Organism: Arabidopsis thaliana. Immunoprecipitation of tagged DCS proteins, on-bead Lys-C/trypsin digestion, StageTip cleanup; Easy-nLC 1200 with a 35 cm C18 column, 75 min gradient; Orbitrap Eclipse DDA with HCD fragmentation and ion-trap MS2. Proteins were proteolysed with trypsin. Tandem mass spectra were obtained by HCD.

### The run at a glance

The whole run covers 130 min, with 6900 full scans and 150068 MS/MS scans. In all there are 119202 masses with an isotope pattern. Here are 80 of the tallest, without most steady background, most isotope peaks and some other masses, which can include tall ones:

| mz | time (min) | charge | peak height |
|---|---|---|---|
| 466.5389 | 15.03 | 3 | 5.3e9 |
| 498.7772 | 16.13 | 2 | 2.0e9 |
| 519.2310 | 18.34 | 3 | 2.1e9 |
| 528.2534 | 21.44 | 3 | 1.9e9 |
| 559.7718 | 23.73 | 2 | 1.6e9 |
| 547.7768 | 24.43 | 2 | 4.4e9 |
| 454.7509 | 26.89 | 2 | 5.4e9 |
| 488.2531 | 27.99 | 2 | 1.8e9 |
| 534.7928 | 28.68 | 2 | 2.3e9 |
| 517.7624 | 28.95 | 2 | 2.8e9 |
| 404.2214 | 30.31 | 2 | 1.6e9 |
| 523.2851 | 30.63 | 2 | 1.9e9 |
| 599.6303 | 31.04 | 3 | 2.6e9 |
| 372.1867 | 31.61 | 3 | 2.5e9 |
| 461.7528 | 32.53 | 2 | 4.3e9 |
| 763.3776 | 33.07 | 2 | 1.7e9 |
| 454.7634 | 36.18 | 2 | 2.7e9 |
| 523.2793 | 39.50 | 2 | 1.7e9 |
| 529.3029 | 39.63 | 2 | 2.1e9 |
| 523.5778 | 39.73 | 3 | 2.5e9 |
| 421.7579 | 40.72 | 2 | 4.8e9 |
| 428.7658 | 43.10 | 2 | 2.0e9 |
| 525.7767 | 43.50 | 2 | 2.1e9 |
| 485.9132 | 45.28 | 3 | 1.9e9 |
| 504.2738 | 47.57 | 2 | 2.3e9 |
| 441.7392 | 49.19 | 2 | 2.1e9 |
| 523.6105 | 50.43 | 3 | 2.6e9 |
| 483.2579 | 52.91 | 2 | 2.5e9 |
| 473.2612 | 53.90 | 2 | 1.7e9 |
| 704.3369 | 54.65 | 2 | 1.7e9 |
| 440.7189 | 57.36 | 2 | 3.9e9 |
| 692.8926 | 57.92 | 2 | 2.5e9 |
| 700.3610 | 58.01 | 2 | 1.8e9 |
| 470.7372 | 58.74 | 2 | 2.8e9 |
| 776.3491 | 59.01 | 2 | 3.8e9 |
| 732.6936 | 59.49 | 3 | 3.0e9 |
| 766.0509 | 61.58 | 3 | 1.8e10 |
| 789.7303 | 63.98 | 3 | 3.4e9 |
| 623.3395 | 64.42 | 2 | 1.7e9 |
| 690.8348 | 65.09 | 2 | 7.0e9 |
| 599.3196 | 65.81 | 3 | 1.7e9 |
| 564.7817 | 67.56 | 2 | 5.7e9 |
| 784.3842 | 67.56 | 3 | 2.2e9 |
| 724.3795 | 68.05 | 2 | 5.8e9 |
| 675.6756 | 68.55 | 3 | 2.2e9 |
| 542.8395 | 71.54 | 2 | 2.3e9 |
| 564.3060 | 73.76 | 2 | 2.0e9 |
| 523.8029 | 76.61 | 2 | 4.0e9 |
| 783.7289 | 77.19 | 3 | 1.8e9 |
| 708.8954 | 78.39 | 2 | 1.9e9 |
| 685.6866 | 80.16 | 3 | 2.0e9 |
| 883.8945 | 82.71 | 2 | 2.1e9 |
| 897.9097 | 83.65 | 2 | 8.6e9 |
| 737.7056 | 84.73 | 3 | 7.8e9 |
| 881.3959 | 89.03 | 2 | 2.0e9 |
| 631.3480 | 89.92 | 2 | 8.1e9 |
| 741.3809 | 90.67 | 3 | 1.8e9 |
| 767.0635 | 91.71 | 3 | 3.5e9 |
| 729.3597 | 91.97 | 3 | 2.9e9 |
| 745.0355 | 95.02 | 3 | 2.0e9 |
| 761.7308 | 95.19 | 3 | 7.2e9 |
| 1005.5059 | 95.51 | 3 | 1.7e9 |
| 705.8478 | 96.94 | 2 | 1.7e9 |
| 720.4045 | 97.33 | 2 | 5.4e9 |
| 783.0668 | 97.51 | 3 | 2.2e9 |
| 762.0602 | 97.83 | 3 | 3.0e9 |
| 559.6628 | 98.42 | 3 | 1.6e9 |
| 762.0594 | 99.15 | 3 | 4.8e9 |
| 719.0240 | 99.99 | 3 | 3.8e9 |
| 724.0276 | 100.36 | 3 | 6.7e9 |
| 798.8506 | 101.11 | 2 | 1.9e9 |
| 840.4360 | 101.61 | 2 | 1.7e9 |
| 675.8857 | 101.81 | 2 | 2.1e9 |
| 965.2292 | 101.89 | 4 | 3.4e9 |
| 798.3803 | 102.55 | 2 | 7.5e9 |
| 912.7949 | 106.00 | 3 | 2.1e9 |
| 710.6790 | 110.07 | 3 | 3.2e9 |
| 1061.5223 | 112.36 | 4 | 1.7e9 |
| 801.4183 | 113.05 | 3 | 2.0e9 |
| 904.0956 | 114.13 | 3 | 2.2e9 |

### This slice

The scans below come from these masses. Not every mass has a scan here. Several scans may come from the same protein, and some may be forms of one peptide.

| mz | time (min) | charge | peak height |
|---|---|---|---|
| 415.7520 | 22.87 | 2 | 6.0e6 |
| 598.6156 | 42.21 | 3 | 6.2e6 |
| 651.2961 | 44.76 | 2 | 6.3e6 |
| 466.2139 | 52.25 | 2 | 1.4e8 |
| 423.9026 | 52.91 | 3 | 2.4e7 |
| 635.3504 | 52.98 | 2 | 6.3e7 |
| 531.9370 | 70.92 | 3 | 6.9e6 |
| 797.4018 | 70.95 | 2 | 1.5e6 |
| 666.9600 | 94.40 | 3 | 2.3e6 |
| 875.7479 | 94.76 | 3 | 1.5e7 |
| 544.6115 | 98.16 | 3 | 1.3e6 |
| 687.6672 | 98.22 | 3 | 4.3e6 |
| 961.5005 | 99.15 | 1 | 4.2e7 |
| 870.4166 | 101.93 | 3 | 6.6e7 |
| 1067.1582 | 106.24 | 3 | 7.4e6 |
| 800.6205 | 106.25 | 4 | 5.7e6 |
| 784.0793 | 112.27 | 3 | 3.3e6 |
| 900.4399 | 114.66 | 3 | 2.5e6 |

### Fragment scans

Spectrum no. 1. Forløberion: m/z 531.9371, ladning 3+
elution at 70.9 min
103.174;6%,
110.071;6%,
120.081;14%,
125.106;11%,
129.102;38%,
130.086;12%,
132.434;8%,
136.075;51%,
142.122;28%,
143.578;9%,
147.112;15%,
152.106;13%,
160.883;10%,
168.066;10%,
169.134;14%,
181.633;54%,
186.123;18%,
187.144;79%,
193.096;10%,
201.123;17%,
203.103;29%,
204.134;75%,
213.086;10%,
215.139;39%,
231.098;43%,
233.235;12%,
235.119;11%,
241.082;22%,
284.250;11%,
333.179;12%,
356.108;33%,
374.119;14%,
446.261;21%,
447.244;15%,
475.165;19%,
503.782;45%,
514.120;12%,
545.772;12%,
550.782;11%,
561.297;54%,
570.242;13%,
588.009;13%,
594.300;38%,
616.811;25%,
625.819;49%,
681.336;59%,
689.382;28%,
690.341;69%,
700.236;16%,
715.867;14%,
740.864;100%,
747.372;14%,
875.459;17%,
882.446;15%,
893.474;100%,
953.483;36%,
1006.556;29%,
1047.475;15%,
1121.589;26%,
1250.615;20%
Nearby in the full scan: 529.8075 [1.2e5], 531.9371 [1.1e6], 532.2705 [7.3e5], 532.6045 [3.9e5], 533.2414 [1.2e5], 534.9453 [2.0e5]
Matches:
* LTEEDLGFKDLEGK | 99%
From: Patellin-6 (PATL6, Q9SCU1)
Fragment matches: 147.112 y1+ +K, 204.134 y2+ +G, 333.179 y3+ +E, 446.261 y4+ +L, 561.297 y5+ +D, 689.382 y6+ +K, 893.474 y8+ +GF, 447.244 y8++, 1006.556 y9+ +L, 503.782 y9++, 1121.589 y10+ +D, 1250.615 y11+ +E, 625.819 y11++, 690.341 y12++ +E, 740.864 y13++ +T, 215.139 b2+ +LT, 129.102 y1-H2O+, 130.086 y1-NH3+, 186.123 y2-H2O+, 875.459 y8-H2O+, 616.811 y11-H2O++, 681.336 y12-H2O++, 570.242 b5-H2O+, 187.144 a2+, 203.103 TE-CO internal, 213.086 TE-H2O internal, 231.098 TE internal, 356.108 EED-H2O internal, 374.119 EED internal, 475.165 TEED internal, 120.081 imm F

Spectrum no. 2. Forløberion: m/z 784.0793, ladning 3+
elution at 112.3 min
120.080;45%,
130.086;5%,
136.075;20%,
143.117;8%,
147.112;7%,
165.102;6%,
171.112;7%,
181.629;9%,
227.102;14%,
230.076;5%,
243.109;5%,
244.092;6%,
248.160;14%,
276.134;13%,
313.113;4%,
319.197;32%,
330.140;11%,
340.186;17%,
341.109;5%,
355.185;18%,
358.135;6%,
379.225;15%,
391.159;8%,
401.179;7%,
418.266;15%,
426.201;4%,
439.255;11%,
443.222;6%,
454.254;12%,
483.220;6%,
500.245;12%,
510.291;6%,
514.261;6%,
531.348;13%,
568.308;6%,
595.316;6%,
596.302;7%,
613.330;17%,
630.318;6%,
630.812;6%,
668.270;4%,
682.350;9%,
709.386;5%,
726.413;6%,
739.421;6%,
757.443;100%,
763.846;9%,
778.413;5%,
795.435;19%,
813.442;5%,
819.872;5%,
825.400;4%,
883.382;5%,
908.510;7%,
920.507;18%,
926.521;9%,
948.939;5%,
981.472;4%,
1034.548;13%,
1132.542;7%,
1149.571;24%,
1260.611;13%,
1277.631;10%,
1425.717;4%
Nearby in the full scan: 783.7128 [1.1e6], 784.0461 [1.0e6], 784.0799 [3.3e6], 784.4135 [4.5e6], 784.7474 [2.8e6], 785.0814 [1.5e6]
Matches:
* VASNQILSLFQDNYPELVATK | 99%
From: Patellin-6 (PATL6, Q9SCU1)
Fragment matches: 147.112 y1+ +K, 248.160 y2+ +T, 319.197 y3+ +A, 418.266 y4+ +V, 531.348 y5+ +L, 757.443 y7+ +PE, 379.225 y7++, 920.507 y8+ +Y, 1034.548 y9+ +N, 1149.571 y10+ +D, 1277.631 y11+ +Q, 171.112 b2+ +VA, 500.245 b5+ +SNQ, 613.330 b6+ +I, 726.413 b7+ +L, 813.442 b8+ +S, 926.521 b9+ +L, 130.086 y1-NH3+, 1132.542 y10-NH3+, 1260.611 y11-NH3+, 630.318 y11-H2O++, 630.812 y11-NH3++, 483.220 b5-NH3+, 595.316 b6-H2O+, 596.302 b6-NH3+, 709.386 b7-NH3+, 795.435 b8-H2O+, 908.510 b9-H2O+, 143.117 a2+, 227.102 PE internal, 230.076 DN internal, 243.109 NQ internal, 244.092 QD internal, 276.134 FQ internal, 330.140 SNQ internal, 340.186 PEL internal, 358.135 QDN internal, 391.159 FQD internal, 401.179 ASNQ internal, 439.255 PELV internal, 443.222 SNQI internal, 510.291 PELVA internal, 120.080 imm F, 136.075 imm Y

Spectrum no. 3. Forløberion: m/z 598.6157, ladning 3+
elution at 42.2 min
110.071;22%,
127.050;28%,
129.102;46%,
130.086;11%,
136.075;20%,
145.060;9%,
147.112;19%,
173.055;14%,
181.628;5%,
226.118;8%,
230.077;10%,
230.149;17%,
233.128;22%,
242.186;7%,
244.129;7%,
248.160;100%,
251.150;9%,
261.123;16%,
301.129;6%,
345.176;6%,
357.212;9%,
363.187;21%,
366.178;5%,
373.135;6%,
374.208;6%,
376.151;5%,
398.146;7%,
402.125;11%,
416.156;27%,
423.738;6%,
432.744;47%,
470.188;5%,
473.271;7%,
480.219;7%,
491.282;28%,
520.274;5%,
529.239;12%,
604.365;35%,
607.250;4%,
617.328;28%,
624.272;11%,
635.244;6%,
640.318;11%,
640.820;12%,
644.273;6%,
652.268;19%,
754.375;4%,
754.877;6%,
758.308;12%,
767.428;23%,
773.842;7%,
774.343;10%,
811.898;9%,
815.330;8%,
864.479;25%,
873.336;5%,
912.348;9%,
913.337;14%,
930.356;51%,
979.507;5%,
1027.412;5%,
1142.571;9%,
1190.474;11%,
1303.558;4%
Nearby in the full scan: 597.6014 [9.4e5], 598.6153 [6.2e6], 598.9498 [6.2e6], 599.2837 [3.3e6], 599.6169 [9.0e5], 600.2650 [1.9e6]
Matches:
* GDNDLHYDPYIKDTK | 99%
From: Acetyl-coenzyme A carboxylase carboxyl transferase subunit beta, chloroplastic (accD, P56765)
Fragment matches: 147.112 y1+ +K, 248.160 y2+ +T, 363.187 y3+ +D, 491.282 y4+ +K, 604.365 y5+ +I, 767.428 y6+ +Y, 864.479 y7+ +P, 432.744 y7++, 979.507 y8+ +D, 1142.571 y9+ +Y, 640.318 y10++ +H, 754.375 y12++ +DL, 173.055 b2+ +GD, 402.125 b4+ +ND, 652.268 b6+ +LH, 815.330 b7+ +Y, 930.356 b8+ +D, 1027.412 b9+ +P, 1190.474 b10+ +Y, 1303.558 b11+ +I, 773.842 b13++ +KD, 129.102 y1-H2O+, 130.086 y1-NH3+, 230.149 y2-H2O+, 345.176 y3-H2O+, 473.271 y4-H2O+, 423.738 y7-H2O++, 635.244 b6-NH3+, 912.348 b8-H2O+, 913.337 b8-NH3+, 145.060 a2+, 624.272 a6+, 230.077 DN internal, 233.128 PY-CO internal, 242.186 IK internal, 244.129 KD internal, 251.150 LH internal, 261.123 PY internal, 301.129 HY internal, 357.212 IKD internal, 366.178 DLH internal, 374.208 PYI internal, 376.151 YDP internal, 416.156 HYD internal, 480.219 NDLH internal, 520.274 YIKD internal, 529.239 DLHY internal, 617.328 PYIKD internal, 110.071 imm H, 136.075 imm Y, 640.820 y10++ isotope, 754.877 y12++ isotope, 774.343 b13++ isotope

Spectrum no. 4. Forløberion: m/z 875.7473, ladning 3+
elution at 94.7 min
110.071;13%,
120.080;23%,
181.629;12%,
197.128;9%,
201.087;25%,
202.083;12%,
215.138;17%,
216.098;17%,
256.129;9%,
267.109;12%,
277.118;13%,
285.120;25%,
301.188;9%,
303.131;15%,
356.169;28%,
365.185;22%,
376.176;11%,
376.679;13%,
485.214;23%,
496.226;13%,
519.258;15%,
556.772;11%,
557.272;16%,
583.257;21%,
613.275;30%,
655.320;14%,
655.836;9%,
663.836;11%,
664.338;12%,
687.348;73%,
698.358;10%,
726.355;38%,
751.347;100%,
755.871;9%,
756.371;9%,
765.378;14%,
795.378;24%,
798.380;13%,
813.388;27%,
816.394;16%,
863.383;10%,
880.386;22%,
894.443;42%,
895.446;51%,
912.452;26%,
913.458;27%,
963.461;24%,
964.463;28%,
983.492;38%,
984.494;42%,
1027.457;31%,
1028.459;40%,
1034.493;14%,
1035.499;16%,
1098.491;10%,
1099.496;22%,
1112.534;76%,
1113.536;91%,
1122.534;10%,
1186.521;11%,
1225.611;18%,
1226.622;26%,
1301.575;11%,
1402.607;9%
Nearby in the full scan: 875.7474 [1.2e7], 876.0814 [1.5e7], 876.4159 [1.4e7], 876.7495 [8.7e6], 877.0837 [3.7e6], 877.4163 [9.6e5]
Matches:
* AFHEQLSVAEITNSAFEPASMM[Oxidation]AK | 95%
From: Tubulin alpha-2 chain (TUBA2, B9DGT7) (or a close relative)
Fragment matches: 365.185 y3+ +M[Oxidation]AK, 496.226 y4+ +M, 583.257 y5+ +S, 751.347 y7+ +PA, 376.176 y7++, 880.386 y8+ +E, 1027.457 y9+ +F, 1098.491 y10+ +A, 356.169 b3+ +AFH, 485.214 b4+ +E, 613.275 b5+ +Q, 726.355 b6+ +L, 813.388 b7+ +S, 912.452 b8+ +V, 983.492 b9+ +A, 1112.534 b10+ +E, 556.772 b10++, 1225.611 b11+ +I, 663.836 b12++ +T, 301.188 y3-CH4SO+, 519.258 y5-CH4SO+, 687.348 y7-CH4SO+, 816.394 y8-CH4SO+, 963.461 y9-CH4SO+, 1034.493 y10-CH4SO+, 795.378 b7-H2O+, 894.443 b8-H2O+, 655.320 b12-NH3++, 698.358 a6+, 197.128 IT-H2O internal, 201.087 AE internal, 202.083 NS internal, 215.138 IT internal, 216.098 TN internal, 256.129 PAS internal, 267.109 HE internal, 277.118 FE internal, 285.120 TNS-H2O internal, 303.131 TNS internal, 110.071 imm H, 120.080 imm F, 664.338 b12++ isotope, 913.458 b8+ isotope, 964.463 y9-CH4SO+ isotope, 984.494 b9+ isotope, 1028.459 y9+ isotope, 1035.499 y10-CH4SO+ isotope, 1113.536 b10+ isotope, 1226.622 b11+ isotope

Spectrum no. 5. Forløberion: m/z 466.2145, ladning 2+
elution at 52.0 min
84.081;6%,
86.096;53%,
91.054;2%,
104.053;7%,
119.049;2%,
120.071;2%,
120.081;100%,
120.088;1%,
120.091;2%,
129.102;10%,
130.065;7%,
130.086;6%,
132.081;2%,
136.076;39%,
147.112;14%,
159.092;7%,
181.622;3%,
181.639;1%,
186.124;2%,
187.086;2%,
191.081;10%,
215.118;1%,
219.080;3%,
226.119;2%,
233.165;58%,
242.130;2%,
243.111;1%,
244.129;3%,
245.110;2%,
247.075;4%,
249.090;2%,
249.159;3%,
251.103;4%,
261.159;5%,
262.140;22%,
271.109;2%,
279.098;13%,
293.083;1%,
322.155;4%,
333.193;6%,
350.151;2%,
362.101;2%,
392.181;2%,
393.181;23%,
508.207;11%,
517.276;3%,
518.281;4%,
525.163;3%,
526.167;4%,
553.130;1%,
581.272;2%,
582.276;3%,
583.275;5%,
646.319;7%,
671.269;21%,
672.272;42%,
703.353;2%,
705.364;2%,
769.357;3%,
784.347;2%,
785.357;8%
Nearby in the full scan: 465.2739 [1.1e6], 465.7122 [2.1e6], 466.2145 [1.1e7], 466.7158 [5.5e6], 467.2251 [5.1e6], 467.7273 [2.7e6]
Matches:
* FIYDMDK | 99%
From: Acetyl-coenzyme A carboxylase carboxyl transferase subunit beta, chloroplastic (accD, P56765)
Fragment matches: 147.112 y1+ +K, 262.140 y2+ +D, 393.181 y3+ +M, 508.207 y4+ +D, 671.269 y5+ +Y, 784.347 y6+ +I, 261.159 b2+ +FI, 129.102 y1-H2O+, 130.086 y1-NH3+, 244.129 y2-H2O+, 245.110 y2-NH3+, 233.165 a2+, 219.080 DM-CO internal, 247.075 DM internal, 251.103 YD-CO internal, 279.098 YD internal, 362.101 DMD internal, 392.181 IYD internal, 525.163 YDMD internal, 84.081 imm K-NH3, 86.096 imm L/I, 104.053 imm M, 120.081 imm F, 136.076 imm Y

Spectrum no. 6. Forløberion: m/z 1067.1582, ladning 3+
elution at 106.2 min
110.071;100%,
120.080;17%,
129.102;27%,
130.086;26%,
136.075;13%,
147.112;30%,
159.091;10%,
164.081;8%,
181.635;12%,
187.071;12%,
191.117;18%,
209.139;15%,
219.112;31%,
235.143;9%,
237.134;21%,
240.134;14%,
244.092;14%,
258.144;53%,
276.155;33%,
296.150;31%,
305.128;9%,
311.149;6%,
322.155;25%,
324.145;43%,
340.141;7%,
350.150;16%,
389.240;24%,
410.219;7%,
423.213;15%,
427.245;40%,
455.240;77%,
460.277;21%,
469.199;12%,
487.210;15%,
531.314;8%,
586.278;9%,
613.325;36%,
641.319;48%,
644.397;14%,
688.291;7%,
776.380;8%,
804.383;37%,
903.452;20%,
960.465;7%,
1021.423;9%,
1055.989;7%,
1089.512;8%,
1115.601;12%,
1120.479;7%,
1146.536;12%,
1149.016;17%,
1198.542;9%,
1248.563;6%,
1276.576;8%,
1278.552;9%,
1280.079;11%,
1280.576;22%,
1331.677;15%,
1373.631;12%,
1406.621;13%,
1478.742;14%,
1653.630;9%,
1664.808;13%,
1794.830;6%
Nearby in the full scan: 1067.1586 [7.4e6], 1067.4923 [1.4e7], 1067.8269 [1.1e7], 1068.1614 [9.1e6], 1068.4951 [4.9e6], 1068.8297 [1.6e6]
Matches:
* AFVHWYVGEGMEEGEFSEAREDLAALEK | 99%
From: Tubulin alpha-2 chain (TUBA2, B9DGT7) (or a close relative)
Fragment matches: 147.112 y1+ +K, 276.155 y2+ +E, 389.240 y3+ +L, 460.277 y4+ +A, 531.314 y5+ +A, 644.397 y6+ +L, 1115.601 y10+, 1331.677 y12+ +SE, 1478.742 y13+ +F, 1664.808 y15+ +GE, 1055.989 y19++, 1149.016 y21++ +GE, 1198.542 y22++ +V, 1280.079 y23++ +Y, 219.112 b2+ +AF, 455.240 b4+ +VH, 641.319 b5+ +W, 804.383 b6+ +Y, 903.452 b7+ +V, 960.465 b8+ +G, 1089.512 b9+ +E, 1146.536 b10+ +G, 1406.621 b12+ +ME, 1278.552 b22++, 129.102 y1-H2O+, 130.086 y1-NH3+, 258.144 y2-H2O+, 191.117 a2+, 427.245 a4+, 613.325 a5+, 187.071 GE internal, 209.139 VH-CO internal, 237.134 VH internal, 244.092 GEG internal, 296.150 HW-CO internal, 322.155 WY-CO internal, 324.145 HW internal, 350.150 WY internal, 423.213 VHW internal, 487.210 HWY internal, 586.278 VHWY internal, 110.071 imm H, 120.080 imm F, 136.075 imm Y, 159.091 imm W, 1280.576 y23++ isotope

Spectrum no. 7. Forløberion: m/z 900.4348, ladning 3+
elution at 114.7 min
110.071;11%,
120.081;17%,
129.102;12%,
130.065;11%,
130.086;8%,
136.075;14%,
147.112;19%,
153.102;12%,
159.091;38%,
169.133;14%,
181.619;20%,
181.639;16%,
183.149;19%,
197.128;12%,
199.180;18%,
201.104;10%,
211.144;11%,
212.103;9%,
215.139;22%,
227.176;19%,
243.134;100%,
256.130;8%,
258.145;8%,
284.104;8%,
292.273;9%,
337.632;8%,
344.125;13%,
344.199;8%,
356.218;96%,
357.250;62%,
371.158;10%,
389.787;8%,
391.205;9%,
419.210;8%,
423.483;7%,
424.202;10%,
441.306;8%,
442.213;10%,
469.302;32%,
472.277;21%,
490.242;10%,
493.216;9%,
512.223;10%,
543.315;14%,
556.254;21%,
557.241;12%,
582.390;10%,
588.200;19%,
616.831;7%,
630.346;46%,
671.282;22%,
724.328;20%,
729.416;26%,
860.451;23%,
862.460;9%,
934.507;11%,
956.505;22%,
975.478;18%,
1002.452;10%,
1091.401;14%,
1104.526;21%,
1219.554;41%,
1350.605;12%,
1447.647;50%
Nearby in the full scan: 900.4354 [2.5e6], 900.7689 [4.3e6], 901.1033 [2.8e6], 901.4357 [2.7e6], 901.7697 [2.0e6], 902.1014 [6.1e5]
Matches:
* IELLIDPGTWNPMDEDMVSADPIK | 99%
From: Acetyl-coenzyme A carboxylase carboxyl transferase subunit beta, chloroplastic (accD, P56765)
Fragment matches: 147.112 y1+ +K, 357.250 y3+ +PI, 472.277 y4+ +D, 543.315 y5+ +A, 630.346 y6+ +S, 729.416 y7+ +V, 860.451 y8+ +M, 975.478 y9+ +D, 1104.526 y10+ +E, 1219.554 y11+ +D, 1447.647 y13+ +PM, 724.328 y13++, 243.134 b2+ +IE, 356.218 b3+ +L, 469.302 b4+ +L, 582.390 b5+ +I, 129.102 y1-H2O+, 130.086 y1-NH3+, 215.139 a2+, 441.306 a4+, 183.149 PI-CO internal, 199.180 LL-CO internal, 211.144 PI internal, 212.103 NP internal, 227.176 LL internal, 256.130 PGT internal, 258.145 VSA internal, 344.125 PMD internal, 371.158 DPGT internal, 556.254 PGTWN internal, 588.200 PMDED internal, 159.091 imm W

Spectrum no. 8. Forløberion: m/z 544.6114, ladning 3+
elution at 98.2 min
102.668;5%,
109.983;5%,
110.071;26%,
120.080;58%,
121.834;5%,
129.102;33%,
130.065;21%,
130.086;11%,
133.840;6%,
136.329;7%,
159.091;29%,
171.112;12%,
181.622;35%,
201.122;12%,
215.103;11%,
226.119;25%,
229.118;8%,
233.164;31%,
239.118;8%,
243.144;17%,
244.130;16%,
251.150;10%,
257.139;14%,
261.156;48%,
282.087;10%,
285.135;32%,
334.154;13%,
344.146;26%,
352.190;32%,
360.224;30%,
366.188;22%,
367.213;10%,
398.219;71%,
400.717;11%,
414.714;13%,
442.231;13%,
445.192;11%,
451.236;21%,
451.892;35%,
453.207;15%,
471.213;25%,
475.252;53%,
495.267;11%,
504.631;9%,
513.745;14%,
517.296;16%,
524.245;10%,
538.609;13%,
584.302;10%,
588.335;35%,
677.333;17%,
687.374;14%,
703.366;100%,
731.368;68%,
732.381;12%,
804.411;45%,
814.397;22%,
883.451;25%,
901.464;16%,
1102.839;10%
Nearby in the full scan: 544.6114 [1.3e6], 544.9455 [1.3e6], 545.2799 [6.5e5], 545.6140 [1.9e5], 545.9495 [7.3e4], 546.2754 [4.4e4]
Matches:
* FLHFWPTDLDVNK | 99%
From: Protein EMBRYO DEFECTIVE 514 (EMB514, Q8L557)
Fragment matches: 360.224 y3+ +VNK, 475.252 y4+ +D, 588.335 y5+ +L, 703.366 y6+ +D, 804.411 y7+ +T, 901.464 y8+ +P, 451.236 y8++, 398.219 b3+ +FLH, 731.368 b5+ +FW, 366.188 b5++, 414.714 b6++ +P, 129.102 y1-H2O+, 130.086 y1-NH3+, 243.144 y2-H2O+, 244.130 y2-NH3+, 883.451 y8-H2O+, 442.231 y8-H2O++, 513.745 b8-H2O++, 677.333 b11-H2O++, 233.164 a2+, 538.609 precursor-H2O+++, 201.122 DL-CO internal, 215.103 DV internal, 229.118 DL internal, 251.150 LH internal, 257.139 HF-CO internal, 285.135 HF internal, 334.154 FW internal, 344.146 DLD internal, 445.192 TDLD internal, 471.213 HFW internal, 584.302 LHFW internal, 110.071 imm H, 120.080 imm F, 159.091 imm W

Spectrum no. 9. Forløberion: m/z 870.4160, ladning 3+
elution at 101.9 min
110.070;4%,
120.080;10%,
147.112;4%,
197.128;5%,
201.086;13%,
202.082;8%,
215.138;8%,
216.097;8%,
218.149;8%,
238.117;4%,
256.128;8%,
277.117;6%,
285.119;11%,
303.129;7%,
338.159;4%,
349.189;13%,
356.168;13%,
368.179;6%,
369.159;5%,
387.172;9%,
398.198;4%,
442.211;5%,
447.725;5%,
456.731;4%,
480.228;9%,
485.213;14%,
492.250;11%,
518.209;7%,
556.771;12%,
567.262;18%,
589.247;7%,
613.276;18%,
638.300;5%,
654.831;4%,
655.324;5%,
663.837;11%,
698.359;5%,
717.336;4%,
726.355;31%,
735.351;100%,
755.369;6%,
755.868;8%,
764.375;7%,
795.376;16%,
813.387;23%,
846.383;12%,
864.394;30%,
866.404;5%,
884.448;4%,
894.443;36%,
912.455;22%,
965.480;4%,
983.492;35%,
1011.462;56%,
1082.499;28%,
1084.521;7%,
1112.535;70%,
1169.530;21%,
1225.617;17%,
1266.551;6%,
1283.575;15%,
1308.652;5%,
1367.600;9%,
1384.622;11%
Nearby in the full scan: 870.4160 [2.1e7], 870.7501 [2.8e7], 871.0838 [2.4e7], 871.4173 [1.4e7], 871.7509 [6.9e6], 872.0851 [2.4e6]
Compared with scan 4, the neutral mass is about 15.99 Da lighter. The peaks in common include scan 4's b6+, b7+, b8+, b9+, b10+, b10++, b11+ and b12++. Shifted by that mass, divided by the ion's charge: that scan's y3+ to 349.189, y4+ to 480.228, y5+ to 567.262, y7+ to 735.351, y7++ to 368.179.
Matches:
* AFHEQLSVAEITNSAFEPASMMAK | 99%
From: Tubulin alpha-2 chain (TUBA2, B9DGT7) (or a close relative)
Fragment matches: 147.112 y1+ +K, 218.149 y2+ +A, 349.189 y3+ +M, 480.228 y4+ +M, 567.262 y5+ +S, 638.300 y6+ +A, 735.351 y7+ +P, 368.179 y7++, 864.394 y8+ +E, 1011.462 y9+ +F, 1082.499 y10+ +A, 1169.530 y11+ +S, 1283.575 y12+ +N, 1384.622 y13+ +T, 356.168 b3+ +AFH, 485.213 b4+ +E, 613.276 b5+ +Q, 726.355 b6+ +L, 813.387 b7+ +S, 912.455 b8+ +V, 456.731 b8++, 983.492 b9+ +A, 492.250 b9++, 1112.535 b10+ +E, 556.771 b10++, 1225.617 b11+ +I, 663.837 b12++ +T, 764.375 b14++ +NS, 717.336 y7-H2O+, 846.383 y8-H2O+, 1266.551 y12-NH3+, 1367.600 y13-NH3+, 338.159 b3-H2O+, 795.376 b7-H2O+, 894.443 b8-H2O+, 447.725 b8-H2O++, 965.480 b9-H2O+, 1308.652 b12-H2O+, 654.831 b12-H2O++, 655.324 b12-NH3++, 755.369 b14-H2O++, 755.868 b14-NH3++, 698.359 a6+, 197.128 IT-H2O internal, 201.086 AE internal, 202.082 NS internal, 215.138 IT internal, 216.097 TN internal, 238.117 PAS-H2O internal, 256.128 PAS internal, 277.117 FE internal, 285.119 TNS-H2O internal, 303.129 TNS internal, 387.172 PASM internal, 518.209 PASMM internal, 589.247 PASMMA internal, 110.070 imm H, 120.080 imm F

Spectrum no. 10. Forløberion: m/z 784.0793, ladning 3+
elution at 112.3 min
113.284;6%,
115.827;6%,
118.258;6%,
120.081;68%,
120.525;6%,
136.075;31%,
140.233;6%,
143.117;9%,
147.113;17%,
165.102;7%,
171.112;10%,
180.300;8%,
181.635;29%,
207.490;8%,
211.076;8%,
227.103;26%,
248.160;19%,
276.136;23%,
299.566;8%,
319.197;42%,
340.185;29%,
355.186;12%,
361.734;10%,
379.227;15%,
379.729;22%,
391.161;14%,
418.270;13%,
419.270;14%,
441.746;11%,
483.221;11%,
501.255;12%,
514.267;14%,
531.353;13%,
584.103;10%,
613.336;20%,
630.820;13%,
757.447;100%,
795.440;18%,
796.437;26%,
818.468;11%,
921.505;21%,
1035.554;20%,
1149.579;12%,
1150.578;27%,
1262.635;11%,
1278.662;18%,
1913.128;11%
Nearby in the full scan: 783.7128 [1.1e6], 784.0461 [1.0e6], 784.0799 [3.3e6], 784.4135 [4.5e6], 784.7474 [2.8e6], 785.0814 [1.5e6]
Same precursor as scan 2 and at about the same time. Shared peaks include that scan's y1+, y2+, y3+, y4+, y5+, y7+, y7++ and y10+.
Matches:
* VASNQILSLFQDNYPELVATK | 90%
From: Patellin-6 (PATL6, Q9SCU1)
Fragment matches: 147.113 y1+ +K, 248.160 y2+ +T, 319.197 y3+ +A, 418.270 y4+ +V, 531.353 y5+ +L, 757.447 y7+ +PE, 379.227 y7++, 1149.579 y10+ +DNY, 171.112 b2+ +VA, 613.336 b6+, 483.221 b5-NH3+, 795.440 b8-H2O+, 143.117 a2+, 227.103 PE internal, 276.136 FQ internal, 340.185 PEL internal, 391.161 FQD internal, 120.081 imm F, 136.075 imm Y

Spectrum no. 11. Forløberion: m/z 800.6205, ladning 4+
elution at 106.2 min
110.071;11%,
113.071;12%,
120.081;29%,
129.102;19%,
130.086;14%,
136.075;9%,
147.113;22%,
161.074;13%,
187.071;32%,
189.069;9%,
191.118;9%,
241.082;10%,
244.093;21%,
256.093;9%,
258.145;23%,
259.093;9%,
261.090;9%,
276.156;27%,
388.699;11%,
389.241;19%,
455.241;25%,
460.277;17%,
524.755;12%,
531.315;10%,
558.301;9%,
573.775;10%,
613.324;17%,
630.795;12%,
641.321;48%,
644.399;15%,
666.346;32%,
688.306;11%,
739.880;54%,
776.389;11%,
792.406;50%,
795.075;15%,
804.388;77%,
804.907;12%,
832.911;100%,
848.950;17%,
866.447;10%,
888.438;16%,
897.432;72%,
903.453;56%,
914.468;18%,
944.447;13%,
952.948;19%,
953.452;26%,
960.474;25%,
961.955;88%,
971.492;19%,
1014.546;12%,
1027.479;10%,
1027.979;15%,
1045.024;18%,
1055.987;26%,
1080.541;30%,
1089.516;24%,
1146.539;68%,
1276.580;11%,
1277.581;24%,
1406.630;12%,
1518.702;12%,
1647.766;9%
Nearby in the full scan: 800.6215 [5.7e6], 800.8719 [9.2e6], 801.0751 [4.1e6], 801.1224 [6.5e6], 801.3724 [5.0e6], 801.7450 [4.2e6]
Same neutral mass as scan 6, in a different charge state and at about the same time. Recurring here: that scan's b12+, y1+, y2+, y3+, y4+, y5+, y6+ and y19++.
Matches:
* AFVHWYVGEGMEEGEFSEAREDLAALEK | 99%
From: Tubulin alpha-2 chain (TUBA2, B9DGT7) (or a close relative)
Fragment matches: 147.113 y1+ +K, 276.156 y2+ +E, 389.241 y3+ +L, 460.277 y4+ +A, 531.315 y5+ +A, 644.399 y6+ +L, 666.346 y12++, 739.880 y13++ +F, 832.911 y15++ +GE, 897.432 y16++ +E, 961.955 y17++ +E, 1027.479 y18++ +M, 1055.987 y19++ +G, 455.241 b4+, 641.321 b5+ +W, 804.388 b6+ +Y, 903.453 b7+ +V, 960.474 b8+ +G, 1089.516 b9+ +E, 1146.539 b10+ +G, 573.775 b10++, 1277.581 b11+ +M, 1406.630 b12+ +E, 129.102 y1-H2O+, 130.086 y1-NH3+, 258.145 y2-H2O+, 952.948 y17-H2O++, 191.118 a2+, 613.324 a5+, 776.389 a6+, 161.074 GM-CO internal, 187.071 GE internal, 189.069 GM internal, 241.082 EE-H2O internal, 244.093 GEG internal, 259.093 EE internal, 261.090 ME internal, 110.071 imm H, 120.081 imm F, 136.075 imm Y, 953.452 y17-H2O++ isotope, 1027.979 y18++ isotope

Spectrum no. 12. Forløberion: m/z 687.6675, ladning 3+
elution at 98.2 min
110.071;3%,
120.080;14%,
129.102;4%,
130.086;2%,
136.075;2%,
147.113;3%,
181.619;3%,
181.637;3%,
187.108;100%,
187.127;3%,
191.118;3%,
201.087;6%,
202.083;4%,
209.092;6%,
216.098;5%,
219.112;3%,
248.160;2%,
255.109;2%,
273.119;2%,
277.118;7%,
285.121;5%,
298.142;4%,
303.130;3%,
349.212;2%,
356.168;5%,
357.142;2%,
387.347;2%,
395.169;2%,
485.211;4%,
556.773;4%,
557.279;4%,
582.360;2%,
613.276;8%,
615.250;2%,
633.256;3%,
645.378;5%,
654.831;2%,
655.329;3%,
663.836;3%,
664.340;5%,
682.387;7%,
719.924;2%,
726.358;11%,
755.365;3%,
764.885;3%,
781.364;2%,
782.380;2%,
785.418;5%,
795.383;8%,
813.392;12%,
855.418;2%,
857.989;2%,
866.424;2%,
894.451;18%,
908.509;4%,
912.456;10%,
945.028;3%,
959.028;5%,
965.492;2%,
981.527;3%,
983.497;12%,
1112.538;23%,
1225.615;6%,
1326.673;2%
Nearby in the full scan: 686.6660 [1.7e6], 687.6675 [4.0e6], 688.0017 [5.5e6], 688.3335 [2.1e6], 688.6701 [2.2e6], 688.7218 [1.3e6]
Compared with scan 9, this peptide measures about 548.25 Da lighter. The peaks in common include that scan's b6+, b7+, b8+, b9+, b10+, b10++, b11+ and b12++. Shifted by that mass: that scan's y7+ to 187.108 (y2+ here).
Matches:
* AFHEQLSVAEITNSAFEPA | 99%
From: Tubulin alpha-2 chain (TUBA2, B9DGT7) (or a close relative)
Fragment matches: 187.108 y2+ +PA, 219.112 b2+ +AF, 356.168 b3+ +H, 485.211 b4+ +E, 613.276 b5+ +Q, 726.358 b6+ +L, 813.392 b7+ +S, 912.456 b8+ +V, 983.497 b9+ +A, 1112.538 b10+ +E, 556.773 b10++, 1225.615 b11+ +I, 1326.673 b12+ +T, 663.836 b12++, 298.142 y3-H2O+, 795.383 b7-H2O+, 894.451 b8-H2O+, 965.492 b9-H2O+, 654.831 b12-H2O++, 655.329 b12-NH3++, 755.365 b14-H2O++, 191.118 a2+, 201.087 AE internal, 202.083 NS internal, 216.098 TN internal, 255.109 NSA-H2O internal, 273.119 NSA internal, 277.118 FE internal, 285.121 TNS-H2O internal, 303.130 TNS internal, 395.169 HEQ internal, 110.071 imm H, 120.080 imm F, 557.279 b10++ isotope, 664.340 b12++ isotope

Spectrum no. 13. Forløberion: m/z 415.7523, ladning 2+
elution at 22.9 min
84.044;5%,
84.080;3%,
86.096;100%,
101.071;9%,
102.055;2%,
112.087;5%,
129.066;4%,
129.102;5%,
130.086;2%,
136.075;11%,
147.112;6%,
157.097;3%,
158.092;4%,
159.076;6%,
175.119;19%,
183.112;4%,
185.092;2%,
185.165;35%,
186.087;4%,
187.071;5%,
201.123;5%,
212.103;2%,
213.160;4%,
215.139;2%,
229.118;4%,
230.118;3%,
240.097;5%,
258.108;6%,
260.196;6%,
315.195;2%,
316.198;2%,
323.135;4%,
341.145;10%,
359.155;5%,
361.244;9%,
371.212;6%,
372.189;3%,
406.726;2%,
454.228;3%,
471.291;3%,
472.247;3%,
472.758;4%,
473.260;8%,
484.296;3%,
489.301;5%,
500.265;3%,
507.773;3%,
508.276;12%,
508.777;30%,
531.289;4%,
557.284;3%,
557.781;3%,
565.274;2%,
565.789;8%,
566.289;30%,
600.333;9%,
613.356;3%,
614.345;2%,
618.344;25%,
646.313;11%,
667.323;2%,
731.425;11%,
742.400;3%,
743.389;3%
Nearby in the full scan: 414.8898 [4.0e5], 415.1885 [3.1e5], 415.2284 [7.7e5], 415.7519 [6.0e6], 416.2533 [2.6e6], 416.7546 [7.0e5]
Matches:
* VIEQTLK | 95%
From: Acetyl-coenzyme A carboxylase carboxyl transferase subunit beta, chloroplastic (accD, P56765)
Fragment matches: 147.112 y1+ +K, 260.196 y2+ +L, 361.244 y3+ +T, 489.301 y4+ +Q, 618.344 y5+ +E, 731.425 y6+ +I, 213.160 b2+ +VI, 129.102 y1-H2O+, 130.086 y1-NH3+, 471.291 y4-H2O+, 600.333 y5-H2O+, 185.165 a2+, 215.139 TL internal, 240.097 EQ-H2O internal, 258.108 EQ internal, 341.145 EQT-H2O internal, 359.155 EQT internal, 84.044 imm E-H2O, 84.080 imm K-NH3, 86.096 imm L/I, 101.071 imm Q, 102.055 imm E

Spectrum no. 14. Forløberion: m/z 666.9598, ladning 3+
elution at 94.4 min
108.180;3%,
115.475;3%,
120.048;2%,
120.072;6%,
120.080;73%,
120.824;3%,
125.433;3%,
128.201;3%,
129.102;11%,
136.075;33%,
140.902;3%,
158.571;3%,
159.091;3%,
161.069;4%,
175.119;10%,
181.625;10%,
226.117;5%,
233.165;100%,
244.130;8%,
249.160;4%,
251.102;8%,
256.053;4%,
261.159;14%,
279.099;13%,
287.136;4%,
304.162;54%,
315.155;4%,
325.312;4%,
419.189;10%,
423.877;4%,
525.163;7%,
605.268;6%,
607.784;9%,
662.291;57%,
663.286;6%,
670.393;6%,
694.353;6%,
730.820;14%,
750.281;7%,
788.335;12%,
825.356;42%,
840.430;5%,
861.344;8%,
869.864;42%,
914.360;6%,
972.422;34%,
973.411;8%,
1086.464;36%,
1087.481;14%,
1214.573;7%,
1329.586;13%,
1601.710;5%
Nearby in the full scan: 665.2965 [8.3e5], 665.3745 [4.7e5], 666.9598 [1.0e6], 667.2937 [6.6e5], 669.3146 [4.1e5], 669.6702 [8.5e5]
Matches:
* FIYDMDKNFYGWDER | 99%
From: Acetyl-coenzyme A carboxylase carboxyl transferase subunit beta, chloroplastic (accD, P56765)
Fragment matches: 175.119 y1+ +R, 304.162 y2+ +E, 419.189 y3+ +D, 605.268 y4+ +W, 662.291 y5+ +G, 825.356 y6+ +Y, 972.422 y7+ +F, 1086.464 y8+ +N, 607.784 y9++ +K, 1329.586 y10+ +D, 730.820 y11++ +M, 788.335 y12++ +D, 869.864 y13++ +Y, 261.159 b2+ +FI, 287.136 y2-NH3+, 861.344 y13-NH3++, 233.165 a2+, 244.130 DK internal, 251.102 YD-CO internal, 279.099 YD internal, 525.163 YDMD internal, 120.080 imm F, 136.075 imm Y, 159.091 imm W

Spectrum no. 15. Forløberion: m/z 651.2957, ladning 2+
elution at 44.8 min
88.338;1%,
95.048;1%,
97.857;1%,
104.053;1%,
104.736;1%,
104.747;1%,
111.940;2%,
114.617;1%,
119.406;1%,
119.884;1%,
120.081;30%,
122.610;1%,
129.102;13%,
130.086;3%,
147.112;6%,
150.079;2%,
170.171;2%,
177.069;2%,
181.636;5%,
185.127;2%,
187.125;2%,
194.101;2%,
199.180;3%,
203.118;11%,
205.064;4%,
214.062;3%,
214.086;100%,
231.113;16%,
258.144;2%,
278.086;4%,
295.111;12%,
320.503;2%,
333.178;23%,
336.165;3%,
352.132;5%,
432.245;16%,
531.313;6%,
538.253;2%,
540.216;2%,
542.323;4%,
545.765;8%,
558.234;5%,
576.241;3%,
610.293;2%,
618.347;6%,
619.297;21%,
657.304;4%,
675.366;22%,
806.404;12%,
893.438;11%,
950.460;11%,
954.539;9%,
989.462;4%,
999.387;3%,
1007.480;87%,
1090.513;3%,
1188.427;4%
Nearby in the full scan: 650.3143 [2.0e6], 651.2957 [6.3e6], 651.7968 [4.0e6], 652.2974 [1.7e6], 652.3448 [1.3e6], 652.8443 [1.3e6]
Matches:
* FM[Oxidation]GGSMGSVVGEK | 99%
From: Acetyl-coenzyme A carboxylase carboxyl transferase subunit beta, chloroplastic (accD, P56765)
Fragment matches: 147.112 y1+ +K, 333.178 y3+ +GE, 432.245 y4+ +V, 531.313 y5+ +V, 618.347 y6+ +S, 675.366 y7+ +G, 806.404 y8+ +M, 893.438 y9+ +S, 950.460 y10+ +G, 1007.480 y11+ +G, 295.111 b2+ +FM[Oxidation], 352.132 b3+ +G, 129.102 y1-H2O+, 130.086 y1-NH3+, 258.144 y2-H2O+, 989.462 y11-H2O+, 1090.513 y12-CH4SO+, 231.113 b2-CH4SO+, 619.297 precursor-CH4SO++, 177.069 M[Oxidation]G-CO internal, 205.064 M[Oxidation]G internal, 104.053 imm M, 120.081 imm F

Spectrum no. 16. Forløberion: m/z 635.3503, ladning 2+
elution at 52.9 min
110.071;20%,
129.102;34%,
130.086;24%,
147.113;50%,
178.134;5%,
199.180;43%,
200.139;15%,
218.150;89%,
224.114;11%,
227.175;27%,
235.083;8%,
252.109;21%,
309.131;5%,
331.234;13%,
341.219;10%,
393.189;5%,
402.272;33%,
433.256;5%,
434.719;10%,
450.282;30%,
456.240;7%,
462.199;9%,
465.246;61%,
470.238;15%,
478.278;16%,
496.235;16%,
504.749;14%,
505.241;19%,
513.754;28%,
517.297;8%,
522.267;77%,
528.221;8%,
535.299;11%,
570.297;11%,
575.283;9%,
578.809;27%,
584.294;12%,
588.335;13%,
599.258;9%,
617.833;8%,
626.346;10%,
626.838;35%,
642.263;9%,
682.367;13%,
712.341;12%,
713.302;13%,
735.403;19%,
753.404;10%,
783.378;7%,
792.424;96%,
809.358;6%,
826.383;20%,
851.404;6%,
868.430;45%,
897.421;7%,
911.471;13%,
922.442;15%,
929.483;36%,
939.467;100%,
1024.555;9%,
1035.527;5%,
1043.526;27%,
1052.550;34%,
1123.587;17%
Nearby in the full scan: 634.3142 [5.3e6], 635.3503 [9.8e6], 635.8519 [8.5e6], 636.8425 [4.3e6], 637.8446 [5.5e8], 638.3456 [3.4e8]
Matches:
* LLNHGFADAIAK | 99%
From: Triose phosphate/phosphate translocator TPT, chloroplastic (TPT, Q9ZSR7)
Fragment matches: 147.113 y1+ +K, 218.150 y2+ +A, 331.234 y3+ +I, 402.272 y4+ +A, 517.297 y5+ +D, 588.335 y6+ +A, 735.403 y7+ +F, 792.424 y8+ +G, 929.483 y9+ +H, 465.246 y9++, 1043.526 y10+ +N, 522.267 y10++, 578.809 y11++ +L, 227.175 b2+ +LL, 341.219 b3+ +N, 478.278 b4+ +H, 535.299 b5+ +G, 682.367 b6+ +F, 753.404 b7+ +A, 868.430 b8+ +D, 434.719 b8++, 939.467 b9+ +A, 470.238 b9++, 1052.550 b10+ +I, 1123.587 b11+ +A, 129.102 y1-H2O+, 130.086 y1-NH3+, 200.139 y2-H2O+, 911.471 y9-H2O+, 456.240 y9-H2O++, 513.754 y10-NH3++, 570.297 y11-NH3++, 851.404 b8-NH3+, 922.442 b9-NH3+, 1035.527 b10-NH3+, 199.180 a2+, 450.282 a4+, 1024.555 a10+, 626.346 precursor-H2O++, 626.838 precursor-NH3++, 224.114 NH-CO internal, 252.109 NH internal, 309.131 NHG internal, 110.071 imm H

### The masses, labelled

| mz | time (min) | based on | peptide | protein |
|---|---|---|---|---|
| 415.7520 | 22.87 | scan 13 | VIEQTLK | accD |
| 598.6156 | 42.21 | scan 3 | GDNDLHYDPYIKDTK | accD |
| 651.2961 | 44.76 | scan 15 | FM[Oxidation]GGSMGSVVGEK | accD |
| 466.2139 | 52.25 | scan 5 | FIYDMDK | accD |
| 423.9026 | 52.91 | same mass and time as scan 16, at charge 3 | LLNHGFADAIAK | TPT |
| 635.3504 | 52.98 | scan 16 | LLNHGFADAIAK | TPT |
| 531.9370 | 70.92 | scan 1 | LTEEDLGFKDLEGK | PATL6 |
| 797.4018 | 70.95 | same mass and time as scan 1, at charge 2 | LTEEDLGFKDLEGK | PATL6 |
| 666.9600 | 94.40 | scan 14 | FIYDMDKNFYGWDER | accD |
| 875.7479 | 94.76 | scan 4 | AFHEQLSVAEITNSAFEPASMM[Oxidation]AK | TUBA2 (or a close relative) |
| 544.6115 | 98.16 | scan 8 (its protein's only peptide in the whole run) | FLHFWPTDLDVNK | EMB514 (rests on one peptide) |
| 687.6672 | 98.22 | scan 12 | AFHEQLSVAEITNSAFEPA | TUBA2 (or a close relative) |
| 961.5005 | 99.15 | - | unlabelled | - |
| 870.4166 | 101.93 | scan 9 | AFHEQLSVAEITNSAFEPASMMAK | TUBA2 (or a close relative) |
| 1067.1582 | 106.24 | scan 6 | AFVHWYVGEGMEEGEFSEAREDLAALEK | TUBA2 (or a close relative) |
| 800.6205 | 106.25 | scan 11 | AFVHWYVGEGMEEGEFSEAREDLAALEK | TUBA2 (or a close relative) |
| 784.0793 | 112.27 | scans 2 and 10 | VASNQILSLFQDNYPELVATK | PATL6 |
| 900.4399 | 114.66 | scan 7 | IELLIDPGTWNPMDEDMVSADPIK | accD |

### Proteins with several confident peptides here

- Scans 1, 2 and 10: 2 peptides of Patellin-6 (PATL6, Q9SCU1). These scans cover residues 118-131 and 213-233 of its 409 residues.
- Scans 3, 5, 7, 13, 14 and 15: 6 peptides of Acetyl-coenzyme A carboxylase carboxyl transferase subunit beta, chloroplastic (accD, P56765). These scans cover residues 41-55, 133-147, 262-285, 331-343 and 435-441 of its 488 residues.
- Scans 4, 6, 9, 11 and 12: 3 peptides of Tubulin alpha-2 chain (TUBA2, B9DGT7). These scans cover residues 281-304 and 403-430 of its 450 residues. Each could also come from a close relative.